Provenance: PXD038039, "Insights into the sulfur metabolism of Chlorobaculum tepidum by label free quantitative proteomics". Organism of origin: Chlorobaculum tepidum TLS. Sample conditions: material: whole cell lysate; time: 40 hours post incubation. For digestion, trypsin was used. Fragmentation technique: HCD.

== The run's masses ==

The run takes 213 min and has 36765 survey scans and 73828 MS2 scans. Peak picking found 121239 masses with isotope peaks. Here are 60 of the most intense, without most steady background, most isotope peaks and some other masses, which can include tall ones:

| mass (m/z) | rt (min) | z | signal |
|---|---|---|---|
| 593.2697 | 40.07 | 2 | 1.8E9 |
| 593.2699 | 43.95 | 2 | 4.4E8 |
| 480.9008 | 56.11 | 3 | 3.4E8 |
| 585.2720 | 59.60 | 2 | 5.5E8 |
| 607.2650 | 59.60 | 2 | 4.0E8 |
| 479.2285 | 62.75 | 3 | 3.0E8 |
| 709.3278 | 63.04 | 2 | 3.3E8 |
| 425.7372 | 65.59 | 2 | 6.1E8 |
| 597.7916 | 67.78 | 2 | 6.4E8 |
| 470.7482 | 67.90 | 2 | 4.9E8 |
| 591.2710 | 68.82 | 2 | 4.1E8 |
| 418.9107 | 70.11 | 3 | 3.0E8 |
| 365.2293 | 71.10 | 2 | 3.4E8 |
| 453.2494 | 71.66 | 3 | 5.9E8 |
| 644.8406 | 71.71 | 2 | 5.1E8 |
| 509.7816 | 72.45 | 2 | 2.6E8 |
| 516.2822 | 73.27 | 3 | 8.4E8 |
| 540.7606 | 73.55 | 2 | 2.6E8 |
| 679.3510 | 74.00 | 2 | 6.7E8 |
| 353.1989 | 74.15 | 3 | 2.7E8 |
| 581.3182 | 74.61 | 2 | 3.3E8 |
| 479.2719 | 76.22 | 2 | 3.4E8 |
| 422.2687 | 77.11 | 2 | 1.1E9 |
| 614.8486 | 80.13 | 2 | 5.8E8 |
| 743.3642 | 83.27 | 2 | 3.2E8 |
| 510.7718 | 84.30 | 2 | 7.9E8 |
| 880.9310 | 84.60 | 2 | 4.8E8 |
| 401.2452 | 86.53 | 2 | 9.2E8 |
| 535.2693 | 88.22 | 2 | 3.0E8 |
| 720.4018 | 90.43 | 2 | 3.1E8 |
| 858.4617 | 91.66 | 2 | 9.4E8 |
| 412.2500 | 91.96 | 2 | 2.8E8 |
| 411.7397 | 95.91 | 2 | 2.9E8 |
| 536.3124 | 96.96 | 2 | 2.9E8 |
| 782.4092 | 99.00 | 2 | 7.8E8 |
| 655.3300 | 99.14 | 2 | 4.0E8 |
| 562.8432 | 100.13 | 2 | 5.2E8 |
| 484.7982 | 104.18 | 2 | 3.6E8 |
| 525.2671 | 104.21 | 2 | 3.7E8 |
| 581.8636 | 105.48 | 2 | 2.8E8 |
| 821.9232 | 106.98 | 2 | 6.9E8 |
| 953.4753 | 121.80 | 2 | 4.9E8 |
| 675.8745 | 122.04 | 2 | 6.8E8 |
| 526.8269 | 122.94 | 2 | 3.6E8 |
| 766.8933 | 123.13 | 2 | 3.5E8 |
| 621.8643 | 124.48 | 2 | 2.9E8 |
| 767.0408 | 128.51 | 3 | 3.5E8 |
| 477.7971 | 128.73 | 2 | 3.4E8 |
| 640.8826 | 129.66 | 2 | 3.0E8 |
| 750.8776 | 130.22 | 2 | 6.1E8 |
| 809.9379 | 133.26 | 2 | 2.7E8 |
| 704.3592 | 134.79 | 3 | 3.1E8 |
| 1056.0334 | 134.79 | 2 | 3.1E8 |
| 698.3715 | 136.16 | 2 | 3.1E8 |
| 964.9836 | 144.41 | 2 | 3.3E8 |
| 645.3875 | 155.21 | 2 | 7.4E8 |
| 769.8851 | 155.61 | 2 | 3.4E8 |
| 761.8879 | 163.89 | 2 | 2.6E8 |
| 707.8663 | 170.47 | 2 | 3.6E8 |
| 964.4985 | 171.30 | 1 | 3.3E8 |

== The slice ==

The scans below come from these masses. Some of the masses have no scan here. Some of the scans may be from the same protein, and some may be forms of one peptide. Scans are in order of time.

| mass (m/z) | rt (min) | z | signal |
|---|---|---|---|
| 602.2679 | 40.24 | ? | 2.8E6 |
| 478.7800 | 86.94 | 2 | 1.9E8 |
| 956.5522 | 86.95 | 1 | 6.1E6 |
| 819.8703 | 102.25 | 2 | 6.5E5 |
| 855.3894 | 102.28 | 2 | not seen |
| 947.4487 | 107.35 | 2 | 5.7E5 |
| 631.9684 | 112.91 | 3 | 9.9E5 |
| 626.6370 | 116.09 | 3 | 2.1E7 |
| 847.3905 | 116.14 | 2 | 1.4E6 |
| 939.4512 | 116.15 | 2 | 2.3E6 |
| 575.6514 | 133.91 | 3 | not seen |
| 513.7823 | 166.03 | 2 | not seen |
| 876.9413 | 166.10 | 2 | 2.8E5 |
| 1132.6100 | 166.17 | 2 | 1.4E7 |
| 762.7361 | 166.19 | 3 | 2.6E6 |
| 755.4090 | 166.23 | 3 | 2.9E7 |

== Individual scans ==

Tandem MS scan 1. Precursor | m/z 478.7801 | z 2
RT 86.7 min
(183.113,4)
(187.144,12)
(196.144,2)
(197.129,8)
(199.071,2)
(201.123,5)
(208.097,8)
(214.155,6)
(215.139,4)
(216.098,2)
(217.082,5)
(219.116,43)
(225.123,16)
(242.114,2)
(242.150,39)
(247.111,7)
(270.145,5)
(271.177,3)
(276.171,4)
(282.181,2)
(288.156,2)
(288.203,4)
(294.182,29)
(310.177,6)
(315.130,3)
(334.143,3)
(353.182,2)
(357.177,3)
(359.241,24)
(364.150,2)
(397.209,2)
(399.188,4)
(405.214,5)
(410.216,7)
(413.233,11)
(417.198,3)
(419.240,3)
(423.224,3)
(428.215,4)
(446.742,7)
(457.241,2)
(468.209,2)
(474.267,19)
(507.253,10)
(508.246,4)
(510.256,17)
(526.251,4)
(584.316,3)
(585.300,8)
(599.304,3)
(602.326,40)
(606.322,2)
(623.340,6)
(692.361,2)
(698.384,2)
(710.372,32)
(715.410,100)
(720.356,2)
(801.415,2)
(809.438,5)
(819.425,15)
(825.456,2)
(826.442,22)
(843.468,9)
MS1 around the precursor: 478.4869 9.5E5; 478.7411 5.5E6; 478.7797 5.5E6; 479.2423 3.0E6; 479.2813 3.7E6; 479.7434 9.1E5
Ion assignments:
288.20 y2 +IR
359.24 y3 +A
474.27 y4 +D
602.33 y5 +Q
715.41 y6 +I
843.47 y7 +Q
242.15 b2 +LQ
271.18 y2-NH3
457.24 y4-NH3
584.32 y5-H2O
585.30 y5-NH3
698.38 y6-NH3
825.46 y7-H2O
826.44 y7-NH3
413.23 y7-H2O++
225.12 b2-NH3
214.16 a2
315.13 QDA internal
357.18 IQD internal
428.22 IQDA internal
Sequences that fit: {"LQIQDAIR": 0.99}
Source protein: LipD protein, putative (CT2049, Q8KAV2)
Likely interfering peptide: M(ox)VSLSEFK [z=2] - b2 247.11, y2 294.18, b3 334.14, y3 423.22, y4 510.26, y5 623.34, y6 710.37, y7 809.44

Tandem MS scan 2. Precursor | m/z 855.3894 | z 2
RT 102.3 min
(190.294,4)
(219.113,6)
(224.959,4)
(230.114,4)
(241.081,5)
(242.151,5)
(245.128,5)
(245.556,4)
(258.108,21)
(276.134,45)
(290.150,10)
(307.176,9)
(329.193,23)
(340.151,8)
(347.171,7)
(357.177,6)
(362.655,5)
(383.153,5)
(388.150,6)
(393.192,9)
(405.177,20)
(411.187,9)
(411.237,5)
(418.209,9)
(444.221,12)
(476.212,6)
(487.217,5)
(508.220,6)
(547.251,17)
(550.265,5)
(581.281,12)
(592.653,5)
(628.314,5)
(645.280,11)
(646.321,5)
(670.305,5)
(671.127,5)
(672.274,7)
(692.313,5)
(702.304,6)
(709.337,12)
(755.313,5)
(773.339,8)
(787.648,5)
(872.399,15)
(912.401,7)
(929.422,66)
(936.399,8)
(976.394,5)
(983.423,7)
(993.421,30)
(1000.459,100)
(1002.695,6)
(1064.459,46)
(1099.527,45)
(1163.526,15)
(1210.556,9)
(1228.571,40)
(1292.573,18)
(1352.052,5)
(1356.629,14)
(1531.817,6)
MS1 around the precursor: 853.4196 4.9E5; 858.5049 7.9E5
Ion assignments:
393.19 y3 +M(ox)AR
508.22 y4 +D
645.28 y5 +H
773.34 y6 +Q
936.40 y7 +Y
993.42 y8 +G
1064.46 y9 +A
1163.53 y10 +V
1292.57 y11 +E
290.15 b3 +AAF
418.21 b4 +Q
547.25 b5 +E
646.32 b6 +V
329.19 y3-CH4SO
444.22 y4-CH4SO
581.28 y5-CH4SO
709.34 y6-CH4SO
872.40 y7-CH4SO
929.42 y8-CH4SO
976.39 y8-NH3
1000.46 y9-CH4SO
1099.53 y10-CH4SO
1228.57 y11-CH4SO
1356.63 y12-CH4SO
702.30 y12-NH3++
628.31 b6-H2O
347.17 AFQ internal
357.18 QEV internal
405.18 FQE internal
476.21 AFQE internal
Sequences that fit: {"AAFQEVAGYQHDM(ox)AR": 0.99}
Source protein: LipD protein, putative (CT2049, Q8KAV2)

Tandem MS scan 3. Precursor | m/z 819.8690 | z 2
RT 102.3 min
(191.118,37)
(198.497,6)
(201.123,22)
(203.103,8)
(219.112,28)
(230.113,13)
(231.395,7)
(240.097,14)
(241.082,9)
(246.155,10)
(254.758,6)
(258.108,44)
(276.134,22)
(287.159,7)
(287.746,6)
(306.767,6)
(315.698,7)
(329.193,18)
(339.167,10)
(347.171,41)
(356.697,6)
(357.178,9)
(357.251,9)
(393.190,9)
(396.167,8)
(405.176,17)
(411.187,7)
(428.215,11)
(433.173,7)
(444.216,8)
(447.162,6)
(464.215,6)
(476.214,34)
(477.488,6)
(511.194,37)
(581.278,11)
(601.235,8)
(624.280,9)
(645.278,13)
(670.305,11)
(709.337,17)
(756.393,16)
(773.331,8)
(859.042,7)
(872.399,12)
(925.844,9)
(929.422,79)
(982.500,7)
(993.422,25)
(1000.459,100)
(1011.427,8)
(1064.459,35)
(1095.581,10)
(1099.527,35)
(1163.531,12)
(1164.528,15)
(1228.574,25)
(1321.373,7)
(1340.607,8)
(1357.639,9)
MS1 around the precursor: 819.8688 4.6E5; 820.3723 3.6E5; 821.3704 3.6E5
Compared with scan 2, this peptide measures about 71.04 Da lighter. The peaks in common include that scan's y3, y5, y6, y8, y9 and y10. Shifted by that mass: scan 2's b3 to 219.11 (b2 here), b4 to 347.17 (b3 here), b5 to 476.21 (b4 here).
Ion assignments:
246.16 y2 +AR
393.19 y3 +M(ox)
645.28 y5 +HD
773.33 y6 +Q
993.42 y8 +GY
1064.46 y9 +A
1163.53 y10 +V
219.11 b2 +AF
347.17 b3 +Q
476.21 b4 +E
329.19 y3-CH4SO
581.28 y5-CH4SO
709.34 y6-CH4SO
872.40 y7-CH4SO
929.42 y8-CH4SO
1000.46 y9-CH4SO
1099.53 y10-CH4SO
1228.57 y11-CH4SO
191.12 a2
339.17 QEV-H2O internal
357.18 QEV internal
405.18 FQE internal
428.22 QEVA internal
1164.53 y10 isotope
Sequences that fit: {"AFQEVAGYQHDM(ox)AR": 0.99}
Source protein: LipD protein, putative (CT2049, Q8KAV2)

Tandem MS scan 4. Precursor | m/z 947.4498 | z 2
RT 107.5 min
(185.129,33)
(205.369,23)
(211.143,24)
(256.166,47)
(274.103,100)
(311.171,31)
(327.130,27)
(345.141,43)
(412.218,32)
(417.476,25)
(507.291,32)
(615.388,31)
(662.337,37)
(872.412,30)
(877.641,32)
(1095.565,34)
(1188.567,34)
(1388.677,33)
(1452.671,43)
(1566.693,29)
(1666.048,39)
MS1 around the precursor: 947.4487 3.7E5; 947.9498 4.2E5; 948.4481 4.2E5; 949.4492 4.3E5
Ion assignments:
185.13 b2 +AL
256.17 b3 +A
Sequences that fit: {"ALAAFQEVAGYQHDM(ox)AR": 0.60}
Source protein: LipD protein, putative (CT2049, Q8KAV2), if the peptide is right

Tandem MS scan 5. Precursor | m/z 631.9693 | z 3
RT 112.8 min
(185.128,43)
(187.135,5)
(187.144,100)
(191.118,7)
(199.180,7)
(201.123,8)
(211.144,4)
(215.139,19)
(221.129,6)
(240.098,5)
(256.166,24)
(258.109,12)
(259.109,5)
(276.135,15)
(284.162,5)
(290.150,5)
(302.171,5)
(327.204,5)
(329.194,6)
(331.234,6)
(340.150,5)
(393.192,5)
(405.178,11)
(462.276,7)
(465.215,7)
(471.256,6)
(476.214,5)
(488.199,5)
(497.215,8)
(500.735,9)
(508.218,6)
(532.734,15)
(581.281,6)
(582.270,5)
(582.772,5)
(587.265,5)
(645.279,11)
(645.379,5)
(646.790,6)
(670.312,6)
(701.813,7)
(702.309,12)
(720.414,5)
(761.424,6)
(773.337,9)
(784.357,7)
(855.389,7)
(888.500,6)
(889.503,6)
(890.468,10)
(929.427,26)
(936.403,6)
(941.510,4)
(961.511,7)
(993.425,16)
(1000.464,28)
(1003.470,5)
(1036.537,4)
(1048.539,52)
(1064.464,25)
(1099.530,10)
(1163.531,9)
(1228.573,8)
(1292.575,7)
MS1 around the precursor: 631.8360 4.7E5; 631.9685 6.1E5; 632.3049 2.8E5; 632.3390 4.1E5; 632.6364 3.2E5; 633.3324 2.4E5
Against scan 2, the neutral mass is about 184.12 Da heavier. Recurring here: that scan's y4, y5, y6, y7, y8, y9, y10 and y11.
Ion assignments:
393.19 y3 +M(ox)AR
508.22 y4 +D
645.28 y5 +H
773.34 y6 +Q
936.40 y7 +Y
993.43 y8 +G
497.22 y8++
1064.46 y9 +A
532.73 y9++
1163.53 y10 +V
582.27 y10++
1292.58 y11 +E
646.79 y11++
784.36 y13++ +FQ
855.39 y15++ +AA
185.13 b2 +AL
256.17 b3 +A
327.20 b4 +A
329.19 y3-CH4SO
581.28 y5-CH4SO
929.43 y8-CH4SO
465.22 y8-CH4SO++
1000.46 y9-CH4SO
500.74 y9-CH4SO++
1099.53 y10-CH4SO
1228.57 y11-CH4SO
701.81 y12-H2O++
702.31 y12-NH3++
290.15 AAF internal
405.18 FQE internal
476.21 AFQE internal
582.77 y10++ isotope
Sequences that fit: {"ALAAFQEVAGYQHDM(ox)AR": 0.99}
Source protein: LipD protein, putative (CT2049, Q8KAV2)
Likely interfering peptide: TISAEEAVMAIK [z=2] - b2 215.14, b3 302.17, y3 331.23, y4 462.28, y7 761.42, y8 890.47, y9 961.51, y10 1048.54

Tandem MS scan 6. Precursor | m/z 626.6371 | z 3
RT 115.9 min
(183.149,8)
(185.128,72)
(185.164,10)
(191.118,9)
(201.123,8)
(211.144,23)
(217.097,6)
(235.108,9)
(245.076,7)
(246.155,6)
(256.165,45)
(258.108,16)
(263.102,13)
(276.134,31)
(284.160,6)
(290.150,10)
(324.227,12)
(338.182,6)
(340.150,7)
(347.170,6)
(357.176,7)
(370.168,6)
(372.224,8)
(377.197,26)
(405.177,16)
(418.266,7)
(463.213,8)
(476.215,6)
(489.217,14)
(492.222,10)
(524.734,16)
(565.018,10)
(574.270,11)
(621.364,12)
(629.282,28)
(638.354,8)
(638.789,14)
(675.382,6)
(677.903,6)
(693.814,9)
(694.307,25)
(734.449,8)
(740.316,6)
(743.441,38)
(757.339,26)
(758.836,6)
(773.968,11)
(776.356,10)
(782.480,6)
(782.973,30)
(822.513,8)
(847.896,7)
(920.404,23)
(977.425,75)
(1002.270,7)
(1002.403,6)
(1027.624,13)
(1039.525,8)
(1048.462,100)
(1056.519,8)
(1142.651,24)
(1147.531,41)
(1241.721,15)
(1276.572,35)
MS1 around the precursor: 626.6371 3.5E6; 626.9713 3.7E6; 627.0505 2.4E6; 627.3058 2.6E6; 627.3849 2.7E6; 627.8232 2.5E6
Relative to scan 5, the neutral mass is about 16.00 Da lighter. Shared peaks include scan 5's b2 and b3. Shifted by that mass: scan 5's y3 to 377.20, y4 to 492.22, y5 to 629.28, y6 to 757.34, y7 to 920.40.
Ion assignments:
246.16 y2 +AR
377.20 y3 +M
492.22 y4 +D
629.28 y5 +H
757.34 y6 +Q
920.40 y7 +Y
977.43 y8 +G
489.22 y8++
1048.46 y9 +A
524.73 y9++
1147.53 y10 +V
574.27 y10++
1276.57 y11 +E
638.79 y11++
776.36 y13++ +FQ
185.13 b2 +AL
256.17 b3 +A
740.32 y6-NH3
370.17 y6-H2O++
693.81 y12-H2O++
694.31 y12-NH3++
258.11 QE internal
276.13 FQ internal
290.15 AAF internal
347.17 AFQ internal
357.18 QEV internal
405.18 FQE internal
476.22 AFQE internal
Sequences that fit: {"ALAAFQEVAGYQHDMAR": 0.99}
Source protein: LipD protein, putative (CT2049, Q8KAV2)

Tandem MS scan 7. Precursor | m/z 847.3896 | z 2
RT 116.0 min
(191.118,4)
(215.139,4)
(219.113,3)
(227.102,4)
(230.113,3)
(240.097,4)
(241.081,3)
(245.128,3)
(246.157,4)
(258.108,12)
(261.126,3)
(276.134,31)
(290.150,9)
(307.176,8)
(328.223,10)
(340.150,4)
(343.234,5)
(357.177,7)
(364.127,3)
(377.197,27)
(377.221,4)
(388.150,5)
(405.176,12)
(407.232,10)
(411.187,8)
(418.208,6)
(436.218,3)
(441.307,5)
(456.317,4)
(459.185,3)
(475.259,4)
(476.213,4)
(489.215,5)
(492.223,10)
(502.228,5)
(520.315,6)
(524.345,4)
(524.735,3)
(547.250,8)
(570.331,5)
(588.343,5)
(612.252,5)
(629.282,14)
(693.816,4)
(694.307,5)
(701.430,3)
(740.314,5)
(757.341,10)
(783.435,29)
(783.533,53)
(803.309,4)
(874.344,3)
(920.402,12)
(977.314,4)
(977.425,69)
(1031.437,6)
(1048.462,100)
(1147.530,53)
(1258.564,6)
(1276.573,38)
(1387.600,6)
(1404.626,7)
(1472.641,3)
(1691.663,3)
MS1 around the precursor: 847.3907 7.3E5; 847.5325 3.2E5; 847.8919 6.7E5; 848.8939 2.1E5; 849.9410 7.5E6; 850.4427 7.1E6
Relative to scan 2, this peptide measures about 16.00 Da lighter. The peaks in common include scan 2's b3, b4 and b5. Shifted by that mass: that scan's y3 to 377.20, y4 to 492.22, y5 to 629.28, y6 to 757.34, y7 to 920.40.
Ion assignments:
246.16 y2 +AR
377.20 y3 +M
492.22 y4 +D
629.28 y5 +H
757.34 y6 +Q
920.40 y7 +Y
977.43 y8 +G
489.22 y8++
1048.46 y9 +A
524.74 y9++
1147.53 y10 +V
1276.57 y11 +E
1404.63 y12 +Q
290.15 b3 +AAF
418.21 b4 +Q
547.25 b5 +E
612.25 y5-NH3
740.31 y6-NH3
1031.44 y9-NH3
1258.56 y11-H2O
1387.60 y12-NH3
693.82 y12-H2O++
694.31 y12-NH3++
191.12 AF-CO internal
219.11 AF internal
230.11 QE-CO internal
240.10 QE-H2O internal
258.11 QE internal
276.13 FQ internal
357.18 QEV internal
405.18 FQE internal
476.21 AFQE internal
Sequences that fit: {"AAFQEVAGYQHDMAR": 0.99}
Source protein: LipD protein, putative (CT2049, Q8KAV2)

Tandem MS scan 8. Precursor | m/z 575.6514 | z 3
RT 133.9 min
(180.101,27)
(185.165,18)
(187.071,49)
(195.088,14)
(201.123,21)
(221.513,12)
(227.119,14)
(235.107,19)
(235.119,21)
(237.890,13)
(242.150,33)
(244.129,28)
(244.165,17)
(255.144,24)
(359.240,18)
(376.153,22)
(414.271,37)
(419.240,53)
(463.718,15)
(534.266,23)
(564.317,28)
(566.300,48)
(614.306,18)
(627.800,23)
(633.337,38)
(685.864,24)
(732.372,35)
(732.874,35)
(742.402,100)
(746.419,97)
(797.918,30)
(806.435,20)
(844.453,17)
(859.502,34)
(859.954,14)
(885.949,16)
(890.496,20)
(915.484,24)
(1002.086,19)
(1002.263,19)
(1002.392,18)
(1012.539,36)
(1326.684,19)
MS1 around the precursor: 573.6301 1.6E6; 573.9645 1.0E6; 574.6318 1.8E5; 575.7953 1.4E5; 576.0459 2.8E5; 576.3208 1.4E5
Ion assignments:
359.24 y3 +ALR
564.32 y10++
685.86 y12++ +QD
742.40 y13++ +I
806.44 y14++ +Q
242.15 b2 +LQ
797.92 y14-NH3++
Sequences that fit: {"LQIQDAIRNAQDALR": 0.90}
Source protein: LipD protein, putative (CT2049, Q8KAV2)
Likely interfering peptide: GESGVVIGHHGGSEHIIVDFPR [z=4] - b2 187.07, y3 419.24, y4 534.27, y5 633.34, y6 746.42, y7 859.50, y12 1326.68

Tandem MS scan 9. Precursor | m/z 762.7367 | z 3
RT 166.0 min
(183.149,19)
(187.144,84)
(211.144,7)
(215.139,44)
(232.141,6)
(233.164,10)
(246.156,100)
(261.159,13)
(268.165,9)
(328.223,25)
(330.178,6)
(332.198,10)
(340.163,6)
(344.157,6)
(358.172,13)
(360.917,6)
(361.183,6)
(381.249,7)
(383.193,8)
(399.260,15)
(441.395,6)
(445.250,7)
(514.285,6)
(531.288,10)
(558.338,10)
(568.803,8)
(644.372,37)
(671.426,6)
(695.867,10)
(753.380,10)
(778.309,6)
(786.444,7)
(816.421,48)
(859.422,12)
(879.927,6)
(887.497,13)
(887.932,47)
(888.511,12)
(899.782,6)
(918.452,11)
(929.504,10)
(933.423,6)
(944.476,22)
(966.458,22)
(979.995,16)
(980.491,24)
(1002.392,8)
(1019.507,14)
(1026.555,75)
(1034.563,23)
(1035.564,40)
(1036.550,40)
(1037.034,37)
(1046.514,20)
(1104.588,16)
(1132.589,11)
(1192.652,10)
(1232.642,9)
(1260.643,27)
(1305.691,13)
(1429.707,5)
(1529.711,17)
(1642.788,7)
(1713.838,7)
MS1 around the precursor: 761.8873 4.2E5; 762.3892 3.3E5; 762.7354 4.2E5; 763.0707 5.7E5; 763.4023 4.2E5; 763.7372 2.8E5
Ion assignments:
246.16 y2 +AR
361.18 y3 +D
531.29 y5 +AV
644.37 y6 +L
816.42 y8 +GD
929.50 y9 +I
1026.56 y10 +P
753.38 y14++
859.42 y16++ +PD
887.93 y17++ +G
944.48 y18++ +L
980.00 y19++ +A
215.14 b2 +TI
328.22 b3 +L
399.26 b4 +A
918.45 b9
1019.51 b10 +T
1132.59 b11 +I
1260.64 b12 +Q
344.16 y3-NH3
568.80 y11-H2O++
381.25 b4-H2O
187.14 a2
1104.59 a11
1232.64 a12
183.15 PI-CO internal
211.14 PI internal
268.17 LGP internal
383.19 LGPD internal
980.49 y19++ isotope
Sequences that fit: {"TILALGPDDTIQPIGDLAVDAR with a sodium ion in place of a proton (+21.982 Da); the site is not settled": 0.90}
Source protein: LipD protein, putative (CT2049, Q8KAV2)

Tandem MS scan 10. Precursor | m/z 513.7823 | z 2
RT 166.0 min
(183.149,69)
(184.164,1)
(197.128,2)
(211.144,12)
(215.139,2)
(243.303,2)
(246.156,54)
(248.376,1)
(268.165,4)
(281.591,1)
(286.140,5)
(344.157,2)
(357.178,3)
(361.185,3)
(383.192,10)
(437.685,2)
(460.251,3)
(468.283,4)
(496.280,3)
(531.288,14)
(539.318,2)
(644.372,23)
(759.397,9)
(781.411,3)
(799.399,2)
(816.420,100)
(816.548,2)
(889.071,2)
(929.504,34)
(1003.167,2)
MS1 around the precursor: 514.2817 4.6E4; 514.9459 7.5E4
Relative to scan 9, the neutral mass is about 1259.64 Da lighter. Shared peaks include that scan's y2, y3, y5, y6, y8 and y9.
Ion assignments:
246.16 y2 +AR
361.19 y3 +D
460.25 y4 +V
531.29 y5 +A
644.37 y6 +L
759.40 y7 +D
816.42 y8 +G
929.50 y9 +I
211.14 b2 +PI
268.17 b3 +G
383.19 b4 +D
496.28 b5 +L
781.41 b8 +AVD
344.16 y3-NH3
799.40 y8-NH3
183.15 a2
468.28 a5
286.14 IGD internal
357.18 GDLA internal
Sequences that fit: {"PIGDLAVDAR": 0.99}
Source protein: LipD protein, putative (CT2049, Q8KAV2)

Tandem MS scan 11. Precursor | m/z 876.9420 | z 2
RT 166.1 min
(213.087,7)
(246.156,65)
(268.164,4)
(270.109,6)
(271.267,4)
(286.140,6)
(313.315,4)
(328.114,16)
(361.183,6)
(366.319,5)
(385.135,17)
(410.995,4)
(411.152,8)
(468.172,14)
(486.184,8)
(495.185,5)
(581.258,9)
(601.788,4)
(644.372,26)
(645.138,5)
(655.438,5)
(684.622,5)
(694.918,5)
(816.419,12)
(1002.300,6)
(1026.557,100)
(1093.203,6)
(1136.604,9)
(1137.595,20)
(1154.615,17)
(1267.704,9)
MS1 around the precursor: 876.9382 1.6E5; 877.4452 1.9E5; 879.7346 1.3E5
Compared with scan 10, this peptide measures about 726.32 Da heavier. Shared peaks include that scan's y2, y3, y6 and y8.
Ion assignments:
246.16 y2 +AR
361.18 y3 +D
644.37 y6 +LAV
816.42 y8 +GD
1026.56 y10 +PI
1154.62 y11 +Q
1267.70 y12 +I
270.11 b3 +GPD
385.14 b4 +D
486.18 b5 +T
1136.60 y11-H2O
1137.60 y11-NH3
468.17 b5-H2O
581.26 b6-H2O
213.09 PD internal
268.16 PIG internal
286.14 IGD internal
328.11 PDD internal
Sequences that fit: {"GPDDTIQPIGDLAVDAR": 0.99}
Source protein: LipD protein, putative (CT2049, Q8KAV2)

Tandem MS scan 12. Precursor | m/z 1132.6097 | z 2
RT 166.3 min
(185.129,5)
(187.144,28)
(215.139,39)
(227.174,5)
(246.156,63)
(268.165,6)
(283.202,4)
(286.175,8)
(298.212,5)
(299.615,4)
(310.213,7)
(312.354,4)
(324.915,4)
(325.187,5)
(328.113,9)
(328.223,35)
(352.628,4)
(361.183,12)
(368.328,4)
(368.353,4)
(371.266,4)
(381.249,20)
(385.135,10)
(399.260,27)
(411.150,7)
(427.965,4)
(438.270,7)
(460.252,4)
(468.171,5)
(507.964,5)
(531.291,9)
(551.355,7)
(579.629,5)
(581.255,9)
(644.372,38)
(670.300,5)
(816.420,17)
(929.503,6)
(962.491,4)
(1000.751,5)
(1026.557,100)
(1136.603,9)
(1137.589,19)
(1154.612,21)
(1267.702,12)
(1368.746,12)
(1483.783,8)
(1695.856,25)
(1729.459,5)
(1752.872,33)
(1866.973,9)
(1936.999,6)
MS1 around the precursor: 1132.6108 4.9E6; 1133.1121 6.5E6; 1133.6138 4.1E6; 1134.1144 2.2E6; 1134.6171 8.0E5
Against scan 9, the neutral mass is about 21.98 Da lighter. Shared peaks include that scan's b4, y2, y3, y5, y6, y8, y9 and y10.
Ion assignments:
246.16 y2 +AR
361.18 y3 +D
460.25 y4 +V
531.29 y5 +A
644.37 y6 +L
816.42 y8 +GD
929.50 y9 +I
1026.56 y10 +P
1154.61 y11 +Q
1267.70 y12 +I
1368.75 y13 +T
1483.78 y14 +D
1695.86 y16 +PD
1752.87 y17 +G
1937.00 y19 +AL
215.14 b2 +TI
328.22 b3 +L
399.26 b4 +A
1136.60 y11-H2O
1137.59 y11-NH3
310.21 b3-H2O
381.25 b4-H2O
551.36 b6-H2O
187.14 a2
371.27 a4
185.13 LA internal
227.17 IL internal
268.17 LGP internal
298.21 ILA internal
328.11 PDD internal
385.14 GPDD internal
670.30 PDDTIQ internal
Sequences that fit: {"TILALGPDDTIQPIGDLAVDAR": 0.99}
Source protein: LipD protein, putative (CT2049, Q8KAV2)

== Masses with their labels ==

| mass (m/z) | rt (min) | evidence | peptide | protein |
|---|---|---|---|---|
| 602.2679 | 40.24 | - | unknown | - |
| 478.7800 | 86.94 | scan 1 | LQIQDAIR | LipD protein, putative (Q8KAV2) |
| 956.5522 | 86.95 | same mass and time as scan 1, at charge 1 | LQIQDAIR | LipD protein, putative (Q8KAV2) |
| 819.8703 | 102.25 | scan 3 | AFQEVAGYQHDM(ox)AR | LipD protein, putative (Q8KAV2) |
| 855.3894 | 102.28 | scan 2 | AAFQEVAGYQHDM(ox)AR | LipD protein, putative (Q8KAV2) |
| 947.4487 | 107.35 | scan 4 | ALAAFQEVAGYQHDM(ox)AR (uncertain) | LipD protein, putative (Q8KAV2), if the peptide is right |
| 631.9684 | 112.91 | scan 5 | ALAAFQEVAGYQHDM(ox)AR | LipD protein, putative (Q8KAV2) |
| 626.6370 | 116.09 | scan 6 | ALAAFQEVAGYQHDMAR | LipD protein, putative (Q8KAV2) |
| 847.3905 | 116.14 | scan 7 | AAFQEVAGYQHDMAR | LipD protein, putative (Q8KAV2) |
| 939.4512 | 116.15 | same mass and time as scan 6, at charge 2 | ALAAFQEVAGYQHDMAR | LipD protein, putative (Q8KAV2) |
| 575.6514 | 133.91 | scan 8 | LQIQDAIRNAQDALR | LipD protein, putative (Q8KAV2) |
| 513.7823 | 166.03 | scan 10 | PIGDLAVDAR | LipD protein, putative (Q8KAV2) |
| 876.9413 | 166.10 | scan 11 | GPDDTIQPIGDLAVDAR | LipD protein, putative (Q8KAV2) |
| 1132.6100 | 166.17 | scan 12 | TILALGPDDTIQPIGDLAVDAR | LipD protein, putative (Q8KAV2) |
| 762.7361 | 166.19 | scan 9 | TILALGPDDTIQPIGDLAVDAR and a sodium ion in place of a proton (+21.982 Da), position not fixed by the fragments | LipD protein, putative (Q8KAV2) |
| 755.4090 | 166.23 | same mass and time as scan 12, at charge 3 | TILALGPDDTIQPIGDLAVDAR | LipD protein, putative (Q8KAV2) |

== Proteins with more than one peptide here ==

- Scans 1, 2, 3, 5, 6, 7, 8, 9, 10, 11 and 12: 8 peptides of LipD protein, putative (CT2049, Q8KAV2). These scans cover residues 228-264 and 282-298 of its 450 residues. Scan 4 may belong here too.